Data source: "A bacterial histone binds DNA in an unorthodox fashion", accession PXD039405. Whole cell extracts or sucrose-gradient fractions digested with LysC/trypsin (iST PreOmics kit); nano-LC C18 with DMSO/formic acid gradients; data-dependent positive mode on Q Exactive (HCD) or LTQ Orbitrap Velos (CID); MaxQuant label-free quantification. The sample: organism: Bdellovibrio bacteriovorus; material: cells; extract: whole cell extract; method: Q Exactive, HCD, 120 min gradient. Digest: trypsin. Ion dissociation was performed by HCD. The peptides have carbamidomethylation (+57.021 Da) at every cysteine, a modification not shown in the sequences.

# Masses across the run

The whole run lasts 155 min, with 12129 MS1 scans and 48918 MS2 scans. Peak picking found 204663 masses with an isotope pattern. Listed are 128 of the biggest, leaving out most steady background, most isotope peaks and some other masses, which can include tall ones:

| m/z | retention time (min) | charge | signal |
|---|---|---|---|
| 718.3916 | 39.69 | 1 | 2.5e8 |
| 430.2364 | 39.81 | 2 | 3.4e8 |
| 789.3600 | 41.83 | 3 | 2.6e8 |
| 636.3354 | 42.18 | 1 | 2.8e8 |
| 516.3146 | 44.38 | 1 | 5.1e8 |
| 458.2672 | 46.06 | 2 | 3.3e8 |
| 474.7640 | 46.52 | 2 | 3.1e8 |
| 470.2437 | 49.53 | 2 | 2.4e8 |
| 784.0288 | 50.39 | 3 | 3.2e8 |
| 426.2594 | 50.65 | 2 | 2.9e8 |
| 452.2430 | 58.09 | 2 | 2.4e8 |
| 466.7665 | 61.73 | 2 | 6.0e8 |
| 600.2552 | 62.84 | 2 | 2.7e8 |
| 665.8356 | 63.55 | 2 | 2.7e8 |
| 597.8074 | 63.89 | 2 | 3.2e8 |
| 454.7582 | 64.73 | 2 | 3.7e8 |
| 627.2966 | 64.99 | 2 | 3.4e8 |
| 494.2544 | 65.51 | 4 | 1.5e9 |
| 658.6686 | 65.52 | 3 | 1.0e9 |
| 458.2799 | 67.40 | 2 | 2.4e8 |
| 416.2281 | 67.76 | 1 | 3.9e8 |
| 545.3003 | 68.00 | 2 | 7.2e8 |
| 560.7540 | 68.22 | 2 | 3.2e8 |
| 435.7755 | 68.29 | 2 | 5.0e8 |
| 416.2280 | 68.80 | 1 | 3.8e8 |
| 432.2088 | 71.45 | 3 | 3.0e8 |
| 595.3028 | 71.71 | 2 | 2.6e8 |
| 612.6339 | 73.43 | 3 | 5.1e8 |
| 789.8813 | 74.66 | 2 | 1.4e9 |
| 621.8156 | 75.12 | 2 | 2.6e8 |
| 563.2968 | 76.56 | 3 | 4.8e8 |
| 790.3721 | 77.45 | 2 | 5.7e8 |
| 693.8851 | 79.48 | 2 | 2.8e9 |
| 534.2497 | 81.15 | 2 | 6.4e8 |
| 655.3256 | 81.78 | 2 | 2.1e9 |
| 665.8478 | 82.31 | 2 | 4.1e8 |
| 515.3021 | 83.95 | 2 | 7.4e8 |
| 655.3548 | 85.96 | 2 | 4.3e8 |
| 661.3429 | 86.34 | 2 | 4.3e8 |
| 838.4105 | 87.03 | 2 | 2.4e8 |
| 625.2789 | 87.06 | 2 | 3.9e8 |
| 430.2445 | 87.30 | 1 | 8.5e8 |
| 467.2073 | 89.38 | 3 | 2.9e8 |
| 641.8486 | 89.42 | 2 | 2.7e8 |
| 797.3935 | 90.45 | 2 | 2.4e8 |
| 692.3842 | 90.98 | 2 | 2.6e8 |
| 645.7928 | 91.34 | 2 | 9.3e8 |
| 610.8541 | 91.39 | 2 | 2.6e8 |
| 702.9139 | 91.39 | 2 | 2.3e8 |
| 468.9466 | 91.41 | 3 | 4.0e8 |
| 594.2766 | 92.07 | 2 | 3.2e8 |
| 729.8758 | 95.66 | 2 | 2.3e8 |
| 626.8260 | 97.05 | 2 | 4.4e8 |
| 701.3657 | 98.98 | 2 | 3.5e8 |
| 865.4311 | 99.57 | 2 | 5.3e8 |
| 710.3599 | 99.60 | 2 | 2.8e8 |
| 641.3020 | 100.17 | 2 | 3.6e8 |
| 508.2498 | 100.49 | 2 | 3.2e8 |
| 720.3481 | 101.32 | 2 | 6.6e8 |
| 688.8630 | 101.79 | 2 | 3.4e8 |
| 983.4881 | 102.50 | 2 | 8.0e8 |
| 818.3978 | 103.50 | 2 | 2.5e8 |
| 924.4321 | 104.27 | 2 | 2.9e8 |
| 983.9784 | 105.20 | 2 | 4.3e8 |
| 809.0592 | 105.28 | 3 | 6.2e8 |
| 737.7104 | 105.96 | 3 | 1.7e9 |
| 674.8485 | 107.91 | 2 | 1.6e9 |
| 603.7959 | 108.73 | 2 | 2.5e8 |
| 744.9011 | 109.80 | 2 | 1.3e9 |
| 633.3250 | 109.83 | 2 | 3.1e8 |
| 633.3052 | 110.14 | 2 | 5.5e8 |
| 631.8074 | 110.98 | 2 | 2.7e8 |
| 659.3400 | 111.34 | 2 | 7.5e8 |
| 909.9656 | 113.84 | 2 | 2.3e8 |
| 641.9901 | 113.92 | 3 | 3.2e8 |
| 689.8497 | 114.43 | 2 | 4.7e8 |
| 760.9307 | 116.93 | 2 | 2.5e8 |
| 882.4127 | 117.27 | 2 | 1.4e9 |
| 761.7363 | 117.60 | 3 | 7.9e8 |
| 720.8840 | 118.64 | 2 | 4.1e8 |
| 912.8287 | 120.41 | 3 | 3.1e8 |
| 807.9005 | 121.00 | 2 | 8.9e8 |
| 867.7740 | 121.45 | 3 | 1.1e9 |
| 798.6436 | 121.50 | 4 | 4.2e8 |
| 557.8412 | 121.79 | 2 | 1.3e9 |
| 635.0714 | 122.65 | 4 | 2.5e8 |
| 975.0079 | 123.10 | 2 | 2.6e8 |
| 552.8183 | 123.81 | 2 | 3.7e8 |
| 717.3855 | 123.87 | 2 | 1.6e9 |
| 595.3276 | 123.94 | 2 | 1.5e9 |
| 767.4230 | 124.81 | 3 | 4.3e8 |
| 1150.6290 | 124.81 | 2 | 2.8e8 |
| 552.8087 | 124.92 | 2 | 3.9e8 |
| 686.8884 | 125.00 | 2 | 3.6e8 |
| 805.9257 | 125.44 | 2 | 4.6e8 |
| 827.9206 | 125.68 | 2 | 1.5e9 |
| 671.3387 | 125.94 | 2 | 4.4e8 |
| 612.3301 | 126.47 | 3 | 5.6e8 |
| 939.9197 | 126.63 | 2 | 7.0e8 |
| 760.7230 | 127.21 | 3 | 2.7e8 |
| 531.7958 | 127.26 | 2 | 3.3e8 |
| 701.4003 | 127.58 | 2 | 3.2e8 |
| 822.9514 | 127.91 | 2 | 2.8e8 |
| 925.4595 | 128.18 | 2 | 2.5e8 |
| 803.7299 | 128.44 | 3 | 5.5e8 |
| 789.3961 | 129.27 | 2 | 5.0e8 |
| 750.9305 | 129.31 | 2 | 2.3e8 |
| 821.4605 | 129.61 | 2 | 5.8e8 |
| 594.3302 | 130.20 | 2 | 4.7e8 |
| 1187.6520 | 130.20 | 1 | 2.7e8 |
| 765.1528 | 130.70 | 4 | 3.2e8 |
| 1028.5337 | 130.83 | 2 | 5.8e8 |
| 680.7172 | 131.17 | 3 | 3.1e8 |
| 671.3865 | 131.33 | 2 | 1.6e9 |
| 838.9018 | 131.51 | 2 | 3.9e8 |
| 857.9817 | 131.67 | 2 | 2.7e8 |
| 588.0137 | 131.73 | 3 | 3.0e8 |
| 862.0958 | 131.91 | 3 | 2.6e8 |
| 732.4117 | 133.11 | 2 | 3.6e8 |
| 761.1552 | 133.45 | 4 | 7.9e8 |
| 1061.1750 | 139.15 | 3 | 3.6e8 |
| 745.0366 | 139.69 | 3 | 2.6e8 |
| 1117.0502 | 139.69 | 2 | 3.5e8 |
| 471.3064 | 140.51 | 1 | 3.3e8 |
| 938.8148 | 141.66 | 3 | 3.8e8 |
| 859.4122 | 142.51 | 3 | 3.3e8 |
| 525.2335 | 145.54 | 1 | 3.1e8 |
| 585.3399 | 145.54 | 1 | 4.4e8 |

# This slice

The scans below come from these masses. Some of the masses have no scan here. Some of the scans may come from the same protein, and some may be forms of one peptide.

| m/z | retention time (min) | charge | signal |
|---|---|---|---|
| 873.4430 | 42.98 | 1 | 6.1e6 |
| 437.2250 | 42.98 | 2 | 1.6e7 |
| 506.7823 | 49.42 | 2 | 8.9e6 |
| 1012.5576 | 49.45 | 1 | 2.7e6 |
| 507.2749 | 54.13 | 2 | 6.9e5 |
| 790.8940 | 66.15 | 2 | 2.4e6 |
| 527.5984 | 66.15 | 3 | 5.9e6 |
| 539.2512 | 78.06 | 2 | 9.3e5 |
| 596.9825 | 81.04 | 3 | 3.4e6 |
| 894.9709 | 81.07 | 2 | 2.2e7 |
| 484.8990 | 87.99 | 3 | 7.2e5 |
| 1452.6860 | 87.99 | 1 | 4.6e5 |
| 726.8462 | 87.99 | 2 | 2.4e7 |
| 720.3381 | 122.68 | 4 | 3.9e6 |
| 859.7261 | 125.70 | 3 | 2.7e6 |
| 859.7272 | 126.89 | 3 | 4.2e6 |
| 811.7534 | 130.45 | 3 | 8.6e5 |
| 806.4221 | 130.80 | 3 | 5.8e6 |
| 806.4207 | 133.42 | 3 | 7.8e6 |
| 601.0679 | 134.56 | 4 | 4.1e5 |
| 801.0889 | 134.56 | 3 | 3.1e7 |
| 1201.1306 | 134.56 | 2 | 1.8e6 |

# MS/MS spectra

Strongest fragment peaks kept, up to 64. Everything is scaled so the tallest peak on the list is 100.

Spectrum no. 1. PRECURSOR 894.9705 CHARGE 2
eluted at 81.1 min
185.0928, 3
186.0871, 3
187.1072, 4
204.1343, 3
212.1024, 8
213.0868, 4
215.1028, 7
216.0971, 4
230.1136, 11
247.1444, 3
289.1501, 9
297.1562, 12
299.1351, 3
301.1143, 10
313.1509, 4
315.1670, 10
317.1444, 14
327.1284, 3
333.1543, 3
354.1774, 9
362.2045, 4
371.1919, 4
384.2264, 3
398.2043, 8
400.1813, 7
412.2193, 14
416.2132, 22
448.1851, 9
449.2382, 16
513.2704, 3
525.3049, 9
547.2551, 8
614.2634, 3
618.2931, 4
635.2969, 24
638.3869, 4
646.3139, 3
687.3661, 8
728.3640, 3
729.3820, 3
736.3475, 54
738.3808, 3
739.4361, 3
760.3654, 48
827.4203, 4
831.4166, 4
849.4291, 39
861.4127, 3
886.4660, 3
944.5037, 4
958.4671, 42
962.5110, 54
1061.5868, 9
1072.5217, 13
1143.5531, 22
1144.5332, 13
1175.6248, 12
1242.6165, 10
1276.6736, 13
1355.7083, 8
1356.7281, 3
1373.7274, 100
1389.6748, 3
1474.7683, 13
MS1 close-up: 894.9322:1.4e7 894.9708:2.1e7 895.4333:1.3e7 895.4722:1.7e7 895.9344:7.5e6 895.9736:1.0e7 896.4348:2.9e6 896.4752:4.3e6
ID: VSQTPTNVLITGESGTGK
Chance of being right: 0.99
From: Regulator protein pilR (pilR, Q6MMW0)
Peak identities: 187.11 = b(2)+, 204.13 = y(2)+, 212.10 = int. QT-H2O, 216.10 = int. SQ, 230.11 = int. QT, 297.16 = b(3)-H2O+, 299.14 = int. SQT-H2O, 313.15 = int. PTN, 315.17 = b(3)+, 317.14 = int. SQT, 362.20 = y(4)+, 398.20 = b(4)-H2O+, 412.22 = int. PTNV, 416.21 = b(4)+, 449.24 = y(5)+, 513.27 = b(5)+, 525.30 = int. PTNVL, 635.30 = y(7)+, 638.39 = int. PTNVLI, 687.37 = y(14)++, 728.36 = b(7)+, 729.38 = y(15)-NH3++, 736.35 = y(8)+, 827.42 = b(8)+, 831.42 = y(9)-H2O+, 849.43 = y(9)+, 886.47 = prec-NH3++, 944.50 = y(10)-H2O+, 962.51 = y(10)+, 1061.59 = y(11)+, 1175.62 = y(12)+, 1276.67 = y(13)+, 1355.71 = y(14)-H2O+, 1373.73 = y(14)+, 1474.77 = y(15)+
Likely co-fragmented peptide: VDGQFVANPTPQQMEK, charge 2, m/z 894.93; its peaks: 215.10 = b(2)+, 400.18 = b(4)+, 760.37 = y(6)+, 861.41 = y(7)+, 958.47 = y(8)+, 1143.55 = y(10)+, 1242.62 = y(11)+, 1389.67 = y(12)+

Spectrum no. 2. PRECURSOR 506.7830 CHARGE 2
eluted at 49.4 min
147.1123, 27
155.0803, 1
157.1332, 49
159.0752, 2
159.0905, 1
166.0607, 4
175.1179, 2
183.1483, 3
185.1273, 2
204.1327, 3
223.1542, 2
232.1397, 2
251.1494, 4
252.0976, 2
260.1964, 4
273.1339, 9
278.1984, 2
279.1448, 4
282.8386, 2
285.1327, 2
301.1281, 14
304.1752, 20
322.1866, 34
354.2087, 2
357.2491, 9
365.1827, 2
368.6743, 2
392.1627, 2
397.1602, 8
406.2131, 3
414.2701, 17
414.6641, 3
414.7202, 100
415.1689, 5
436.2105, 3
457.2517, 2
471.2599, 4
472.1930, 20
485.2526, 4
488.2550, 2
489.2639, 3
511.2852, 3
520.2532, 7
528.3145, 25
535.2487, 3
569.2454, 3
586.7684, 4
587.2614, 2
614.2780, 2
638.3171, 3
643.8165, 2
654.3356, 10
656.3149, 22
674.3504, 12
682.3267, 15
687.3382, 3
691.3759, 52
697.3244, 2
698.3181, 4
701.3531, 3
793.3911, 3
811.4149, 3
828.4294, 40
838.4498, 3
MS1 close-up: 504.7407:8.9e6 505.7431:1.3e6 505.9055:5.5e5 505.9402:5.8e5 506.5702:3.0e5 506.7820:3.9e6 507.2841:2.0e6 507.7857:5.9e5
ID: AIHYNGPLK
Chance of being right: 0.99
From: Regulator protein pilR (pilR, Q6MMW0)
Peak identities: 147.11 = y(1)+, 155.08 = int. GP, 157.13 = a(2)+, 185.13 = b(2)+, 223.15 = int. IH-CO, 251.15 = int. IH, 260.20 = y(2)+, 273.13 = int. HY-CO, 301.13 = int. HY, 304.18 = b(3)-H2O+, 322.19 = b(3)+, 357.25 = y(3)+, 368.67 = b(7)-NH3++, 414.27 = y(4)+, 414.72 = y(7)++, 415.17 = int. HYN, 457.25 = a(4)+, 471.26 = y(8)++, 472.19 = int. HYNG, 485.25 = b(4)+, 511.29 = y(5)-NH3+, 528.31 = y(5)+, 656.31 = b(6)+, 674.35 = y(6)-NH3+, 691.38 = y(6)+, 811.41 = y(7)-NH3+, 828.43 = y(7)+

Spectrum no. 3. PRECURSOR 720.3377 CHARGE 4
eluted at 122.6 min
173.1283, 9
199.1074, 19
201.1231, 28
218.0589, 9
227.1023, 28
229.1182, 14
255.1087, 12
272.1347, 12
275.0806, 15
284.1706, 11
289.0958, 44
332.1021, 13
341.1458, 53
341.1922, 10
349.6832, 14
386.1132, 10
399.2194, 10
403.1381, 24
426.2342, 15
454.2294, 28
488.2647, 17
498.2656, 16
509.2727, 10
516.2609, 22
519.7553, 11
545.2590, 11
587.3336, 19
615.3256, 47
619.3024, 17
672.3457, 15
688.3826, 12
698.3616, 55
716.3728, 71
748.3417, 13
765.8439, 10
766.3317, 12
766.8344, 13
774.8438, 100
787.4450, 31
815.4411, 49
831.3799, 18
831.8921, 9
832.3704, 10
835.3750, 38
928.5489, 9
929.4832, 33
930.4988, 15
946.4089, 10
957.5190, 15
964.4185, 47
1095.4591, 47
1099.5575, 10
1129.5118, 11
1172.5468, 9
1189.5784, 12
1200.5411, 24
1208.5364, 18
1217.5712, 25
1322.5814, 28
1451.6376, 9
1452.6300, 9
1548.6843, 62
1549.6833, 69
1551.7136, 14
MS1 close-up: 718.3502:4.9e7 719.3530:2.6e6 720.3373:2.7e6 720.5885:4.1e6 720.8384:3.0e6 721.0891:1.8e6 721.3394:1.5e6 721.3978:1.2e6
ID: DRPFVTVNCGAIPENLMESEMFGHK
Chance of being right: 0.99
From: Regulator protein pilR (pilR, Q6MMW0)
Peak identities: 173.13 = int. VT-CO, 199.11 = int. PE-CO, 201.12 = int. VT, 218.06 = int. CG, 227.10 = int. PE, 255.11 = b(2)-NH3+, 272.13 = b(2)+, 275.08 = int. NC, 284.17 = y(2)+, 289.10 = int. CGA, 332.10 = int. NCG, 341.15 = int. PEN, 341.19 = y(3)+, 349.68 = b(6)-H2O++, 399.22 = b(7)-H2O++, 403.14 = int. NCGA, 454.23 = int. IPEN, 488.26 = y(4)+, 516.26 = b(4)+, 545.26 = b(9)++, 587.33 = a(5)+, 615.33 = b(5)+, 619.30 = y(5)+, 698.36 = b(6)-H2O+, 716.37 = b(6)+, 748.34 = y(6)+, 765.84 = y(13)-H2O++, 766.33 = y(13)-NH3++, 766.83 = y(13)-NH3++ M+1, 774.84 = y(13)++, 787.45 = a(7)+, 815.44 = b(7)+, 831.38 = y(14)++, 835.38 = y(7)+, 929.48 = b(8)+, 946.41 = y(8)-H2O+, 964.42 = y(8)+, 1095.46 = y(9)+, 1129.51 = b(10)-NH3+, 1189.58 = a(11)+, 1200.54 = b(11)-NH3+, 1208.54 = y(10)+, 1217.57 = b(11)+, 1322.58 = y(11)+, 1451.64 = y(12)+, 1452.63 = y(12)+ M+1, 1548.68 = y(13)+, 1549.68 = y(13)+ M+1

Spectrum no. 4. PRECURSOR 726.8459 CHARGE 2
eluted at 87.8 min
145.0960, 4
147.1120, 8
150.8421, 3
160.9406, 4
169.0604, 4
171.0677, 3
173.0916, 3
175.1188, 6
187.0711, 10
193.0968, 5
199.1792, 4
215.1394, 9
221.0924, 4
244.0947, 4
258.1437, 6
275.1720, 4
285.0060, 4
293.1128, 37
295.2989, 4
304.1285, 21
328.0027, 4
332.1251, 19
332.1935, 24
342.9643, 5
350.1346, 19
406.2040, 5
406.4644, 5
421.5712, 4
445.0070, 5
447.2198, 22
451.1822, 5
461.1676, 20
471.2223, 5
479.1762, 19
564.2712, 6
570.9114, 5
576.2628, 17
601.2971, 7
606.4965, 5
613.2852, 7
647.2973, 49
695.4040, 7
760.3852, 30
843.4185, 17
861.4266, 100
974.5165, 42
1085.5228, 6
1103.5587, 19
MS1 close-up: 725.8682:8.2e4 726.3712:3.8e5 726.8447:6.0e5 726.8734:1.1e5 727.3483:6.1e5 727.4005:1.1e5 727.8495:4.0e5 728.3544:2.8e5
ID: EGYEITLAEDGQK
Chance of being right: 0.99
From: Regulator protein pilR (pilR, Q6MMW0)
Peak identities: 147.11 = y(1)+, 169.06 = b(2)-H2O+, 187.07 = b(2)+, 193.10 = int. GY-CO, 215.14 = int. IT, 221.09 = int. GY, 258.14 = y(2)-NH3+, 275.17 = y(2)+, 293.11 = int. YE, 332.13 = b(3)-H2O+, 332.19 = y(3)+, 350.13 = b(3)+, 447.22 = y(4)+, 451.18 = a(4)+, 461.17 = b(4)-H2O+, 479.18 = b(4)+, 576.26 = y(5)+, 647.30 = y(6)+, 760.39 = y(7)+, 843.42 = y(8)-H2O+, 861.43 = y(8)+, 974.52 = y(9)+, 1103.56 = y(10)+

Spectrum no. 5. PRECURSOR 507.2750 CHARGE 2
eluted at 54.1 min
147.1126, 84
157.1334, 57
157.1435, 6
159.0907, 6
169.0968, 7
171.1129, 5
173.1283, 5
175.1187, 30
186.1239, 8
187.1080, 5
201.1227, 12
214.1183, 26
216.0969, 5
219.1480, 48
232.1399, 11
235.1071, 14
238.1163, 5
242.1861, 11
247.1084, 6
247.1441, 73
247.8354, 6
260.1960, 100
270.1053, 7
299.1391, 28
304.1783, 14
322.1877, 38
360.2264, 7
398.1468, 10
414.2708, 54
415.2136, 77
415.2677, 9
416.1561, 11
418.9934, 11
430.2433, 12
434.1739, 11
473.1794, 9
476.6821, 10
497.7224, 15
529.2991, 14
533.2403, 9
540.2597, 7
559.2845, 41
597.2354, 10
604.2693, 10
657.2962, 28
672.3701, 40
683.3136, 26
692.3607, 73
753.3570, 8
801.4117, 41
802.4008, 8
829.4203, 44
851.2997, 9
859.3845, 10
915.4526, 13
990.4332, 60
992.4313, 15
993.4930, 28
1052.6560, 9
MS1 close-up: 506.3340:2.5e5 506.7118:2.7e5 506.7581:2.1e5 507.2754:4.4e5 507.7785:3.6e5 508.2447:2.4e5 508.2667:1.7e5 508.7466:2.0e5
Compared with scan 2, the neutral mass is about 0.98 Da heavier. The peaks in common include that scan's b(3)+, y(1)+, y(2)+ and y(4)+. Moved by the same mass, divided by the ion's charge: scan 2's b(6)+ to 657.30, y(5)+ to 529.30, y(6)+ to 692.36, y(7)+ to 829.42, y(7)++ to 415.21.
ID: AIHYN(deam)GPLK
Chance of being right: 0.99
From: Regulator protein pilR (pilR, Q6MMW0)
Peak identities: 147.11 = y(1)+, 157.13 = a(2)+, 242.19 = y(2)-H2O+, 260.20 = y(2)+, 304.18 = b(3)-H2O+, 322.19 = b(3)+, 414.27 = y(4)+, 415.21 = y(7)++, 416.16 = int. HYN(deam), 473.18 = int. HYN(deam)G, 529.30 = y(5)+, 657.30 = b(6)+, 692.36 = y(6)+, 829.42 = y(7)+

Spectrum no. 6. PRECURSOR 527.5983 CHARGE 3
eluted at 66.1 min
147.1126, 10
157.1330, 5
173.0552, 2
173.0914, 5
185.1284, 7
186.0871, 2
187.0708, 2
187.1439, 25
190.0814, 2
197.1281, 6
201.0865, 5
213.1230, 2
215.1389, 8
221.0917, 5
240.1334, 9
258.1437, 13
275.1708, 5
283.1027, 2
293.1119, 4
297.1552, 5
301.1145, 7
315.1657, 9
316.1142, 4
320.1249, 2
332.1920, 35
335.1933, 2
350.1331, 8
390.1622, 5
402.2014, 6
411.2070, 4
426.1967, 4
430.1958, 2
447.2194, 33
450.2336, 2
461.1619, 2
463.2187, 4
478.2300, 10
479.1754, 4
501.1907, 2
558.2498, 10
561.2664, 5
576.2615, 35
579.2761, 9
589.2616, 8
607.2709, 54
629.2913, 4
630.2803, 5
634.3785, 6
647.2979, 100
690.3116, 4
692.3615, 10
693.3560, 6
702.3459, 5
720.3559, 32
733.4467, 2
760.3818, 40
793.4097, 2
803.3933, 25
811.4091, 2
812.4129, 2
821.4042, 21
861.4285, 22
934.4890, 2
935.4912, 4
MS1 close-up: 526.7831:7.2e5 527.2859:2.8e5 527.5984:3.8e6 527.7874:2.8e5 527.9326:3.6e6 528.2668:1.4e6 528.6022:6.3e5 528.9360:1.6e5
Against scan 4, the neutral mass is about 128.10 Da heavier. Recurring here: that scan's y(1)+, y(2)+, y(3)+, y(4)+, y(5)+, y(6)+, y(7)+ and y(8)+. Moved by the same mass: scan 4's b(2)+ to 315.17 (b(3)+ here), b(3)+ to 478.23 (b(4)+ here), b(4)+ to 607.27 (b(5)+ here).
ID: KEGYEITLAEDGQK
Chance of being right: 0.99
From: Regulator protein pilR (pilR, Q6MMW0)
Peak identities: 147.11 = y(1)+, 157.13 = int. LA-CO, 173.06 = int. DG, 173.09 = int. AE-CO, 185.13 = int. LA, 186.09 = int. GQ, 187.07 = int. EG, 187.14 = int. IT-CO, 197.13 = int. IT-H2O, 201.09 = int. AE, 215.14 = int. IT, 221.09 = int. GY, 240.13 = b(2)-H2O+, 258.14 = b(2)+, 275.17 = y(2)+, 293.11 = int. YE, 297.16 = b(3)-H2O+, 301.11 = int. DGQ, 315.17 = b(3)+, 316.11 = int. AED, 332.19 = y(3)+, 350.13 = int. EGY, 402.20 = b(7)-H2O++, 411.21 = b(7)++, 430.20 = y(4)-NH3+, 447.22 = y(4)+, 450.23 = a(4)+, 463.22 = int. GYEI, 478.23 = b(4)+, 479.18 = int. EGYE, 558.25 = y(5)-H2O+, 576.26 = y(5)+, 579.28 = a(5)+, 589.26 = b(5)-H2O+, 607.27 = b(5)+, 629.29 = y(6)-H2O+, 647.30 = y(6)+, 692.36 = a(6)+, 702.35 = b(6)-H2O+, 720.36 = b(6)+, 760.38 = y(7)+, 793.41 = a(7)+, 803.39 = b(7)-H2O+, 821.40 = b(7)+, 861.43 = y(8)+, 934.49 = b(8)+

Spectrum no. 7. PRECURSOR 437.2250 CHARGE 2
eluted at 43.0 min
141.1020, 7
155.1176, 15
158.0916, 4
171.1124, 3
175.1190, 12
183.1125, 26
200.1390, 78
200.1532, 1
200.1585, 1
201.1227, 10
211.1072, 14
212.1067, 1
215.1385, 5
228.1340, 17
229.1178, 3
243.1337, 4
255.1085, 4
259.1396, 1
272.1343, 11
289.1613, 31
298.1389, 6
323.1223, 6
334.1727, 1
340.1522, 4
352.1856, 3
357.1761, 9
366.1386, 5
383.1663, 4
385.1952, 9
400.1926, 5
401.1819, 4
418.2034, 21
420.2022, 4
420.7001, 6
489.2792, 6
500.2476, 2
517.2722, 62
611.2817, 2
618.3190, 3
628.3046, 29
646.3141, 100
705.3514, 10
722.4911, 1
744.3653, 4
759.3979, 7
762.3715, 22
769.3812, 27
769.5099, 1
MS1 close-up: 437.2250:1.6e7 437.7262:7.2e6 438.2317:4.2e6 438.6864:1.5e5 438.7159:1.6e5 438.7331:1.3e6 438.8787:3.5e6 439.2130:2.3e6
ID: NLEVENR
Chance of being right: 0.99
From: Regulator protein pilR (pilR, Q6MMW0)
Peak identities: 158.09 = y(1)-NH3+, 175.12 = y(1)+, 200.14 = a(2)+, 201.12 = int. EV-CO, 211.11 = b(2)-NH3+, 215.14 = int. LE-CO, 228.13 = b(2)+, 229.12 = int. EV, 243.13 = int. LE, 259.14 = y(4)++, 272.13 = y(2)-NH3+, 289.16 = y(2)+, 340.15 = b(3)-NH3+, 357.18 = b(3)+, 400.19 = y(3)-H2O+, 418.20 = y(3)+, 500.25 = y(4)-NH3+, 517.27 = y(4)+, 628.30 = y(5)-H2O+, 646.31 = y(5)+, 759.40 = y(6)+

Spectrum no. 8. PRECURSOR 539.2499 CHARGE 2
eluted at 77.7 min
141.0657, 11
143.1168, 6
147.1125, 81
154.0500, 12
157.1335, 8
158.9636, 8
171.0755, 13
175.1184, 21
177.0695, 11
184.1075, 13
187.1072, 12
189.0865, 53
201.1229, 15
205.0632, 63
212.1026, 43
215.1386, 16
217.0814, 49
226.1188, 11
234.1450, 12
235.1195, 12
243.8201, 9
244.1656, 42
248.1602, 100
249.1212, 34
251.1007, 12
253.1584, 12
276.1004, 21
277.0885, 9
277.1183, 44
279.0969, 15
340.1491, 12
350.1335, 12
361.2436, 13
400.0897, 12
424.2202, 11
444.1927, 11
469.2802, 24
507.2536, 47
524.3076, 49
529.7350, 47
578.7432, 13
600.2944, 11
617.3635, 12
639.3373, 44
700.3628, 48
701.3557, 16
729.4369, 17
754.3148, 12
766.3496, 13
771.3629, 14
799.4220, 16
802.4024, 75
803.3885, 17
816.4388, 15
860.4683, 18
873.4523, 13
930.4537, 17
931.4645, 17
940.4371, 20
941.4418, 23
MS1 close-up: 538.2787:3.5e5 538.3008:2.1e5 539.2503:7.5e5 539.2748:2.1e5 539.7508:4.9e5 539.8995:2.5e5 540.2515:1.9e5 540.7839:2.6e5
ID: M(ox)GAYDYLTK
Chance of being right: 0.99
From: Regulator protein pilR (pilR, Q6MMW0)
Peak identities: 141.07 = b(2)-CH4SO+, 147.11 = y(1)+, 177.07 = a(2)+, 205.06 = b(2)+, 212.10 = b(3)-CH4SO+, 248.16 = y(2)+, 276.10 = b(3)+, 350.13 = int. AYD, 361.24 = y(3)+, 507.25 = prec-CH4SO++, 524.31 = y(4)+, 639.34 = y(5)+, 802.40 = y(6)+, 930.45 = y(8)+, 931.46 = y(8)+ M+1

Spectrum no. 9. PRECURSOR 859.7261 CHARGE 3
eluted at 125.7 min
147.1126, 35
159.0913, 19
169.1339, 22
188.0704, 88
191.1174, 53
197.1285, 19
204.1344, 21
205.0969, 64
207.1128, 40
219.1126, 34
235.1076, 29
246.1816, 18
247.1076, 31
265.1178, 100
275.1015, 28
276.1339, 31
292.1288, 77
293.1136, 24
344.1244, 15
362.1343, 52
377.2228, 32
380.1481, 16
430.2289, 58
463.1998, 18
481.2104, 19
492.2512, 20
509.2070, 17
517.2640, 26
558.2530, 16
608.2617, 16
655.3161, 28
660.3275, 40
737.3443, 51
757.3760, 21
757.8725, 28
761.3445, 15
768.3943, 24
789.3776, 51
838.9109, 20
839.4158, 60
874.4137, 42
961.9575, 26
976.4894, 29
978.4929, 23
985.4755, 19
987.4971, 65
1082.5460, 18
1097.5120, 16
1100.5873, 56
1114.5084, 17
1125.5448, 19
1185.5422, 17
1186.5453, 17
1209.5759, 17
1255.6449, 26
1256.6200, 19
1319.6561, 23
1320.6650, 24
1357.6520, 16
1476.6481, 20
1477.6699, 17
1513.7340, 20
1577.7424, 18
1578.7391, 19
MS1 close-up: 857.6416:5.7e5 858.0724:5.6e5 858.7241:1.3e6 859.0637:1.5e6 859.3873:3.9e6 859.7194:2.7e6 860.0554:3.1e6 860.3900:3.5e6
ID: EYSFQNMVGNSPVM(ox)HAIYDMVK at M+1
Chance of being right: 0.95
From: Regulator protein pilR (pilR, Q6MMW0)
Peak identities: 147.11 = y(1)+, 246.18 = y(2)+, 265.12 = a(2)+, 275.10 = b(2)-H2O+, 293.11 = b(2)+, 362.13 = b(3)-H2O+, 377.22 = y(3)+, 380.15 = b(3)+, 492.25 = y(4)+, 509.21 = b(4)-H2O+, 655.32 = y(5)+, 660.33 = y(11)++, 757.38 = y(14)-CH4SO++, 757.87 = y(14)-CH4SO++ M+1, 768.39 = y(6)+, 789.38 = y(14)++, 838.91 = y(15)++, 839.42 = y(15)++ M+1, 976.49 = y(8)+, 1255.64 = y(11)-CH4SO+, 1319.66 = y(11)+, 1320.67 = y(11)+ M+1, 1577.74 = y(14)+, 1578.74 = y(14)+ M+1

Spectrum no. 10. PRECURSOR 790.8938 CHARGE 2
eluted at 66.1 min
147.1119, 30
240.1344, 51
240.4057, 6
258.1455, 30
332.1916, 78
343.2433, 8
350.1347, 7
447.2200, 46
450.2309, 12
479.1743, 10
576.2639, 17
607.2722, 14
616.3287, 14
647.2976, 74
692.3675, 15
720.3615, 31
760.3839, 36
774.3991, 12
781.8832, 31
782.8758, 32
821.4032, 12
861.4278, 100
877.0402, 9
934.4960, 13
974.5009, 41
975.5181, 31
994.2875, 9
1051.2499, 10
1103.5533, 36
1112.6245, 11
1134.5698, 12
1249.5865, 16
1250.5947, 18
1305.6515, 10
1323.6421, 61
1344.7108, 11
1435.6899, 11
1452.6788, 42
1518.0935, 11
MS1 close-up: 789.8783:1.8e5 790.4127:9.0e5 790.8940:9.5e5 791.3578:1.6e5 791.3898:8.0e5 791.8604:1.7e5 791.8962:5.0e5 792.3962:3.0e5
Same neutral mass as scan 6, at another charge and at about the same time. Shared peaks include scan 6's b(8)+, y(1)+, y(3)+, y(4)+, y(5)+, y(6)+, y(7)+ and y(8)+.
ID: KEGYEITLAEDGQK
Chance of being right: 0.99
From: Regulator protein pilR (pilR, Q6MMW0)
Peak identities: 147.11 = y(1)+, 240.13 = b(2)-H2O+, 258.15 = b(2)+, 332.19 = y(3)+, 350.13 = int. EGY, 447.22 = y(4)+, 479.17 = int. EGYE, 576.26 = y(5)+, 607.27 = b(5)+, 647.30 = y(6)+, 720.36 = b(6)+, 760.38 = y(7)+, 781.88 = prec-H2O++, 821.40 = b(7)+, 861.43 = y(8)+, 934.50 = b(8)+, 974.50 = y(9)+, 1103.55 = y(10)+, 1134.57 = b(10)+, 1249.59 = b(11)+, 1250.59 = b(11)+ M+1, 1305.65 = y(12)-H2O+, 1323.64 = y(12)+, 1452.68 = y(13)+

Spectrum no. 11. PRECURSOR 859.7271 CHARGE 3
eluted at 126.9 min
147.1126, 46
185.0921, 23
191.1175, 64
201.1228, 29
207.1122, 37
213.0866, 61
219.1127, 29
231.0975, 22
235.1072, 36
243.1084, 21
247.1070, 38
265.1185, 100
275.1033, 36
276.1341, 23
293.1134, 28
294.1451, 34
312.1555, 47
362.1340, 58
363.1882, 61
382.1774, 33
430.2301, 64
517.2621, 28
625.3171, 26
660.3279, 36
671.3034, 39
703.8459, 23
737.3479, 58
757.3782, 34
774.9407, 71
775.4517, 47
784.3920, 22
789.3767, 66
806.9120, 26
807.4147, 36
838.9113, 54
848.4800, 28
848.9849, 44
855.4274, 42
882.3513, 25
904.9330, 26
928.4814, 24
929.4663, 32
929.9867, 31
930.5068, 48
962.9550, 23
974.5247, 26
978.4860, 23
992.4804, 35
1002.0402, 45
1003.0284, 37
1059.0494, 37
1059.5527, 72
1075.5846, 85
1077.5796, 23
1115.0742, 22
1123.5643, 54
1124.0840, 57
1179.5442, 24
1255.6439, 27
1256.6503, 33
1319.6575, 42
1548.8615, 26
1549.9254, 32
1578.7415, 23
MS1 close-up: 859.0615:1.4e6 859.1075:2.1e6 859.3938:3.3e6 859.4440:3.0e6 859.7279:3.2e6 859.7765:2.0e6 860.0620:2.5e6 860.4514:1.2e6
ID: EYSFQNMVGNSPVMHAIYDM(ox)VK at M+1
Chance of being right: 0.90
From: Regulator protein pilR (pilR, Q6MMW0)
Peak identities: 147.11 = y(1)+, 265.12 = a(2)+, 275.10 = b(2)-H2O+, 293.11 = b(2)+, 362.13 = b(3)-H2O+, 660.33 = y(11)++, 671.30 = y(5)+, 703.85 = y(12)++, 757.38 = y(14)-CH4SO++, 784.39 = y(6)+, 789.38 = y(14)++, 806.91 = y(15)-CH4SO++, 807.41 = y(15)-CH4SO++ M+1, 838.91 = y(15)++, 855.43 = y(7)+, 882.35 = b(7)-H2O+, 992.48 = y(8)+, 1255.64 = y(11)-CH4SO+, 1256.65 = y(11)-CH4SO+ M+1, 1319.66 = y(11)+

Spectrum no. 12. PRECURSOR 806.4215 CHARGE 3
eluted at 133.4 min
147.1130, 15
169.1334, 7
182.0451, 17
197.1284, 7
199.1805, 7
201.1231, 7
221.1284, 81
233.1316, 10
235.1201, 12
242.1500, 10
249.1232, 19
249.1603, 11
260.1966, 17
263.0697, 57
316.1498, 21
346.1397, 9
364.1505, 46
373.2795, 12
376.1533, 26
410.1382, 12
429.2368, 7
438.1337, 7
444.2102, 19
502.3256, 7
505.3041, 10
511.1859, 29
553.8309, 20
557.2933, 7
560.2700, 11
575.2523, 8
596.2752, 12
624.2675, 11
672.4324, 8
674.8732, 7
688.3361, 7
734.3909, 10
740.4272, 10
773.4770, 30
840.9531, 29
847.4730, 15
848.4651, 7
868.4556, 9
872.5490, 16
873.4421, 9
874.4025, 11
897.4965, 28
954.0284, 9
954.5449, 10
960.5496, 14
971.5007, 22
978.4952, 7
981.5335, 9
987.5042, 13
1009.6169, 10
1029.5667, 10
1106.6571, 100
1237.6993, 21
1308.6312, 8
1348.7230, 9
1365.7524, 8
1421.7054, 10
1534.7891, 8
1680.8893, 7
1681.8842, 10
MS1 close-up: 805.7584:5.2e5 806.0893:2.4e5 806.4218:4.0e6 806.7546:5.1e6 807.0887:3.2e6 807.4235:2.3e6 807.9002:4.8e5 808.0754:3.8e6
ID: TFDM(ox)IISDLQMPHVTGIELLK
Chance of being right: 0.99
From: Regulator protein pilR (pilR, Q6MMW0)
Peak identities: 147.11 = y(1)+, 201.12 = int. IS, 221.13 = a(2)+, 235.12 = int. PH, 242.15 = int. LQ, 249.12 = b(2)+, 260.20 = y(2)+, 263.07 = int. DM(ox), 316.15 = int. ISD, 346.14 = b(3)-H2O+, 364.15 = b(3)+, 373.28 = y(3)+, 376.15 = int. DM(ox)I, 410.14 = int. FDM(ox), 429.24 = int. IISD, 444.21 = int. SDLQ, 502.33 = y(4)+, 505.30 = y(9)++, 511.19 = b(4)+, 553.83 = y(10)++, 560.27 = b(5)-CH4SO+, 596.28 = a(5)+, 624.27 = b(5)+, 672.43 = y(6)+, 674.87 = y(12)-NH3++, 773.48 = y(7)+, 840.95 = y(15)++, 872.55 = y(8)+, 897.50 = y(16)++, 954.03 = y(17)++, 1009.62 = y(9)+, 1106.66 = y(10)+, 1237.70 = y(11)+, 1348.72 = y(12)-NH3+, 1365.75 = y(12)+, 1680.89 = y(15)+, 1681.88 = y(15)+ M+1

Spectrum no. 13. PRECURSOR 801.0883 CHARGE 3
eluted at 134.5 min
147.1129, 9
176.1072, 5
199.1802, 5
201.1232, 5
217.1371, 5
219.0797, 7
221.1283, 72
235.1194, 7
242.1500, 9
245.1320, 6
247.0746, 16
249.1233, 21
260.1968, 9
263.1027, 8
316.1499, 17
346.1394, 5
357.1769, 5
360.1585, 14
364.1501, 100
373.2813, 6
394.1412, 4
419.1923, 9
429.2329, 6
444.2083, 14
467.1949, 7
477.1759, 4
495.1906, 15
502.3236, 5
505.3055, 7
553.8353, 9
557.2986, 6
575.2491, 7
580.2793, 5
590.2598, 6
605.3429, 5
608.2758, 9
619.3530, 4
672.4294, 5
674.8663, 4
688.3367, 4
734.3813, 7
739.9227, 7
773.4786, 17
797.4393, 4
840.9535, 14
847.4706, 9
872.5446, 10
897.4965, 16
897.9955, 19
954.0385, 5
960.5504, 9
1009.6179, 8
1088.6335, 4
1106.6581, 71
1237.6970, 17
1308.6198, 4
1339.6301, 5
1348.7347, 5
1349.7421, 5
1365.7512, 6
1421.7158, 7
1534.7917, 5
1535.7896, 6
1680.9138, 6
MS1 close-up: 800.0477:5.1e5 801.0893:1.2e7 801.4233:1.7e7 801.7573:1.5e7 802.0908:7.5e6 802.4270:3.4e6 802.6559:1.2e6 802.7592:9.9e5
Against scan 12, this peptide measures about 16.00 Da lighter. Shared peaks include scan 12's y(10)+, y(10)++, y(11)+, y(12)+, y(15)+, y(15)++, y(16)++ and y(17)++. Moved by the same mass: scan 12's b(4)+ to 495.19, b(5)+ to 608.28.
ID: TFDMIISDLQMPHVTGIELLK
Chance of being right: 0.99
From: Regulator protein pilR (pilR, Q6MMW0)
Peak identities: 147.11 = y(1)+, 201.12 = int. IS, 217.14 = int. MI-CO, 219.08 = int. DM-CO, 221.13 = a(2)+, 235.12 = int. PH, 242.15 = int. LQ, 245.13 = int. MI, 247.07 = int. DM, 249.12 = b(2)+, 260.20 = y(2)+, 263.10 = int. FD, 316.15 = int. ISD, 346.14 = b(3)-H2O+, 357.18 = int. DLQ, 360.16 = int. DMI, 364.15 = b(3)+, 373.28 = y(3)+, 394.14 = int. FDM, 429.23 = int. IISD, 444.21 = int. SDLQ, 467.19 = a(4)+, 477.18 = b(4)-H2O+, 495.19 = b(4)+, 502.32 = y(4)+, 505.31 = y(9)++, 553.84 = y(10)++, 580.28 = a(5)+, 590.26 = b(5)-H2O+, 605.34 = int. PHVTGI, 608.28 = b(5)+, 619.35 = y(11)++, 672.43 = y(6)+, 674.87 = y(12)-NH3++, 739.92 = y(13)++, 773.48 = y(7)+, 797.44 = y(14)++, 840.95 = y(15)++, 872.54 = y(8)+, 897.50 = y(16)++, 898.00 = y(16)++ M+1, 954.04 = y(17)++, 1106.66 = y(10)+, 1237.70 = y(11)+, 1348.73 = y(12)-NH3+, 1349.74 = y(12)-NH3+ M+1, 1365.75 = y(12)+, 1680.91 = y(15)+

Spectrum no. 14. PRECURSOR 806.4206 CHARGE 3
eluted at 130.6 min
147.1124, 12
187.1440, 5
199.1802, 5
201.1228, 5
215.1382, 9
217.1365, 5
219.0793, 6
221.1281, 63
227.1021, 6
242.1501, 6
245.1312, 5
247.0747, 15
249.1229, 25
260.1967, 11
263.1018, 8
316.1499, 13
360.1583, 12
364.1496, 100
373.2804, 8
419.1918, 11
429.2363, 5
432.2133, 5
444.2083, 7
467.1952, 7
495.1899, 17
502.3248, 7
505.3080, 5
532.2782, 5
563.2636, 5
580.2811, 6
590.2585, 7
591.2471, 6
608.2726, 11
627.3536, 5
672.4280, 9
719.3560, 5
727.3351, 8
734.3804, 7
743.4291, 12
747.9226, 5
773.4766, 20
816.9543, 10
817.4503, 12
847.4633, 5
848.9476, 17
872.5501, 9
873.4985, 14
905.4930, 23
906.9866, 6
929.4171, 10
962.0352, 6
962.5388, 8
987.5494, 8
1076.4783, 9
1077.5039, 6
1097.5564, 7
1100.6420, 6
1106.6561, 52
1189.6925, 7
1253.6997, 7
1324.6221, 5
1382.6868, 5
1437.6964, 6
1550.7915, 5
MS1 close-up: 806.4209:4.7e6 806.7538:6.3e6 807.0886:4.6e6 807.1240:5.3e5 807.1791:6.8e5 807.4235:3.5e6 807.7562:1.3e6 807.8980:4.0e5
The same precursor as scan 12, but 3 min earlier. A modification may sit on another residue here, which would move the fragments between the two sites. Shared peaks include that scan's y(2)+, y(3)+, y(4)+, y(6)+, y(7)+, y(8)+, y(9)++ and y(10)+.
ID: TFDMIISDLQM(ox)PHVTGIELLK
Chance of being right: 0.99
From: Regulator protein pilR (pilR, Q6MMW0)
Peak identities: 147.11 = y(1)+, 187.14 = y(3)++, 201.12 = int. IS, 217.14 = int. MI-CO, 219.08 = int. DM-CO, 221.13 = a(2)+, 242.15 = int. LQ, 245.13 = int. MI, 247.07 = int. DM, 249.12 = b(2)+, 260.20 = y(2)+, 263.10 = int. FD, 316.15 = int. ISD, 360.16 = int. DMI, 364.15 = b(3)+, 373.28 = y(3)+, 429.24 = int. IISD, 444.21 = int. SDLQ, 467.20 = a(4)+, 495.19 = b(4)+, 502.32 = y(4)+, 505.31 = y(9)++, 580.28 = a(5)+, 590.26 = b(5)-H2O+, 608.27 = b(5)+, 627.35 = y(11)++, 672.43 = y(6)+, 747.92 = y(13)++, 773.48 = y(7)+, 816.95 = y(15)-CH4SO++, 817.45 = y(15)-CH4SO++ M+1, 848.95 = y(15)++, 872.55 = y(8)+, 873.50 = y(16)-CH4SO++, 905.49 = y(16)++, 962.04 = y(17)++, 962.54 = y(17)++ M+1, 1106.66 = y(10)+, 1189.69 = y(11)-CH4SO+, 1253.70 = y(11)+

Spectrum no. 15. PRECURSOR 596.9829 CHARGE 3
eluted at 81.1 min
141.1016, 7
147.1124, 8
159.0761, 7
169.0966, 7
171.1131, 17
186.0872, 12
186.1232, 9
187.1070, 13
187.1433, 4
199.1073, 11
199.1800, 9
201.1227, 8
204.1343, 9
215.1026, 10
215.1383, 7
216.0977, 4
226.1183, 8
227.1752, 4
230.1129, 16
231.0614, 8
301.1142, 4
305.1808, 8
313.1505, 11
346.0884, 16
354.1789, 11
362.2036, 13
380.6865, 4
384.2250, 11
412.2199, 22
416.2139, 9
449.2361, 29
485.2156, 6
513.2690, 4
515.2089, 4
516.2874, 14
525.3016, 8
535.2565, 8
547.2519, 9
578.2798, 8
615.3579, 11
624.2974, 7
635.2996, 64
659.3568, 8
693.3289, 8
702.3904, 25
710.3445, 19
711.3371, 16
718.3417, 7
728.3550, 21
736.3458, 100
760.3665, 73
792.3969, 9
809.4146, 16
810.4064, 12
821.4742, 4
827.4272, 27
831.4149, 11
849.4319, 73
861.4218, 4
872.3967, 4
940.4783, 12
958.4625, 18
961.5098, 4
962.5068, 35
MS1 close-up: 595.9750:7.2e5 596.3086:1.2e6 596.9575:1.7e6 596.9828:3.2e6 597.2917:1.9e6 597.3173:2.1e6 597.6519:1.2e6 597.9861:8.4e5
The same neutral mass as scan 1, in a different charge state and at about the same time. Recurring here: scan 1's b(8)+, y(2)+, y(4)+, y(5)+, y(7)+, y(8)+, y(9)+ and y(10)+.
ID: VSQTPTNVLITGESGTGK
Chance of being right: 0.99
From: Regulator protein pilR (pilR, Q6MMW0)
Peak identities: 147.11 = y(1)+, 159.08 = int. TG, 169.10 = b(2)-H2O+, 171.11 = int. TP-CO, 186.12 = y(2)-H2O+, 187.11 = b(2)+, 187.14 = int. IT-CO, 199.11 = int. TP, 199.18 = int. LI-CO, 204.13 = y(2)+, 215.14 = int. IT, 216.10 = int. SQ, 227.18 = int. LI, 230.11 = int. QT, 305.18 = y(3)+, 313.15 = int. PTN, 362.20 = y(4)+, 412.22 = int. PTNV, 416.21 = b(4)+, 449.24 = y(5)+, 513.27 = b(5)+, 525.30 = int. PTNVL, 578.28 = y(6)+, 635.30 = y(7)+, 710.34 = b(7)-H2O+, 711.34 = b(7)-NH3+, 718.34 = y(8)-H2O+, 728.36 = b(7)+, 736.35 = y(8)+, 809.41 = b(8)-H2O+, 810.41 = b(8)-NH3+, 827.43 = b(8)+, 831.41 = y(9)-H2O+, 849.43 = y(9)+, 962.51 = y(10)+
Likely co-fragmented peptide: VDGQFVANPTPQQMEK, charge 3, m/z 596.96; its peaks: 215.10 = b(2)+, 535.26 = y(4)+, 547.25 = b(5)+, 760.37 = y(6)+, 958.46 = y(8)+

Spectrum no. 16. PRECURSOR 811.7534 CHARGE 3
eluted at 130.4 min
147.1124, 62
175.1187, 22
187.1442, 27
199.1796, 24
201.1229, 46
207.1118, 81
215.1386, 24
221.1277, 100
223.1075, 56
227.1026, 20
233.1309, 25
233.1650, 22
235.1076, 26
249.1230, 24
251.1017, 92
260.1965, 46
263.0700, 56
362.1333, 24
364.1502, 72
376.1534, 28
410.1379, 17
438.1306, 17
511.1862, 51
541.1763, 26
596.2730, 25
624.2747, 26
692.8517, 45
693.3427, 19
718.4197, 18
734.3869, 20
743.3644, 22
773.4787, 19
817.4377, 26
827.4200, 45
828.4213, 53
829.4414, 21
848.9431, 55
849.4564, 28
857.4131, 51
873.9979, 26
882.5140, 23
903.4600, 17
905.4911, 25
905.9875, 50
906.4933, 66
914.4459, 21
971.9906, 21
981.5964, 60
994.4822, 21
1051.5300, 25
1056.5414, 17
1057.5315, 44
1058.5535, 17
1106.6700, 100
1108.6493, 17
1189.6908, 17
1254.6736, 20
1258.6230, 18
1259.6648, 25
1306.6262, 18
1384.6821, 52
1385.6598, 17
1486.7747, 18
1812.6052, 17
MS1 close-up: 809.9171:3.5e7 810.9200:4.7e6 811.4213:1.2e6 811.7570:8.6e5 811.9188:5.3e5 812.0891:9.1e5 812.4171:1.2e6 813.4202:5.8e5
Compared with scan 12, this peptide measures about 16.00 Da heavier. Shared peaks include scan 12's b(2)+, b(3)+, b(4)+, b(5)+, y(1)+, y(2)+ and y(7)+. Shifted by that mass, divided by the ion's charge: scan 12's y(15)++ to 848.94, y(16)++ to 905.49.
ID: TFDM(ox)IISDLQM(ox)PHVTGIELLK
Chance of being right: 0.99
From: Regulator protein pilR (pilR, Q6MMW0)
Peak identities: 147.11 = y(1)+, 187.14 = y(3)++, 221.13 = a(2)+, 249.12 = b(2)+, 260.20 = y(2)+, 364.15 = b(3)+, 376.15 = int. DM(ox)I, 410.14 = int. FDM(ox), 511.19 = b(4)+, 596.27 = a(5)+, 624.27 = b(5)+, 773.48 = y(7)+, 848.94 = y(15)++, 905.49 = y(16)++, 905.99 = y(16)++ M+1, 906.49 = y(16)++ M+2, 1189.69 = y(11)-CH4SO+

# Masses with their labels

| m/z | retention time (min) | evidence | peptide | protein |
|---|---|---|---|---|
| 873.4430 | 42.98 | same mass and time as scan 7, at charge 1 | NLEVENR | pilR |
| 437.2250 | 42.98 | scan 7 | NLEVENR | pilR |
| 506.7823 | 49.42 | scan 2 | AIHYNGPLK | pilR |
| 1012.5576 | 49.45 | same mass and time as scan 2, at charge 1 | AIHYNGPLK | pilR |
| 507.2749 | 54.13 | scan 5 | AIHYN(deam)GPLK | pilR |
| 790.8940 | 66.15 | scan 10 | KEGYEITLAEDGQK | pilR |
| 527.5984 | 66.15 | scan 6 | KEGYEITLAEDGQK | pilR |
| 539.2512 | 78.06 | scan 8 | M(ox)GAYDYLTK | pilR |
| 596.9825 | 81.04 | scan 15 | VSQTPTNVLITGESGTGK | pilR |
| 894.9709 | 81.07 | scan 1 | VSQTPTNVLITGESGTGK | pilR |
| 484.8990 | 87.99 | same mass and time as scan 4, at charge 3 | EGYEITLAEDGQK | pilR |
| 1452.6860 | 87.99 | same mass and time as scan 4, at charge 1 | EGYEITLAEDGQK | pilR |
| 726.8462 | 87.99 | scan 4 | EGYEITLAEDGQK | pilR |
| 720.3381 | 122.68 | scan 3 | DRPFVTVNCGAIPENLMESEMFGHK | pilR |
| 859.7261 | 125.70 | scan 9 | EYSFQNMVGNSPVM(ox)HAIYDMVK at M+1 | pilR |
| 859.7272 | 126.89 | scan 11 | EYSFQNMVGNSPVMHAIYDM(ox)VK at M+1 | pilR |
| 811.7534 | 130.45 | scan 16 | TFDM(ox)IISDLQM(ox)PHVTGIELLK | pilR |
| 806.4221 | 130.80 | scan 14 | TFDMIISDLQM(ox)PHVTGIELLK | pilR |
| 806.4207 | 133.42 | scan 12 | TFDM(ox)IISDLQMPHVTGIELLK | pilR |
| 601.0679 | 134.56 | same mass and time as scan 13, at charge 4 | TFDMIISDLQMPHVTGIELLK | pilR |
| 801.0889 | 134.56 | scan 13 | TFDMIISDLQMPHVTGIELLK | pilR |
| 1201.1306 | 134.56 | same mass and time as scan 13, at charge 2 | TFDMIISDLQMPHVTGIELLK | pilR |

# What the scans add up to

- Scans 1, 2, 3, 4, 5, 6, 7, 8, 9, 10, 11, 12, 13, 14, 15 and 16: 9 peptides of Regulator protein pilR (pilR, Q6MMW0). These scans cover residues 24-37, 46-66, 95-103, 122-128, 137-158, 160-177 and 183-216 of its 468 residues.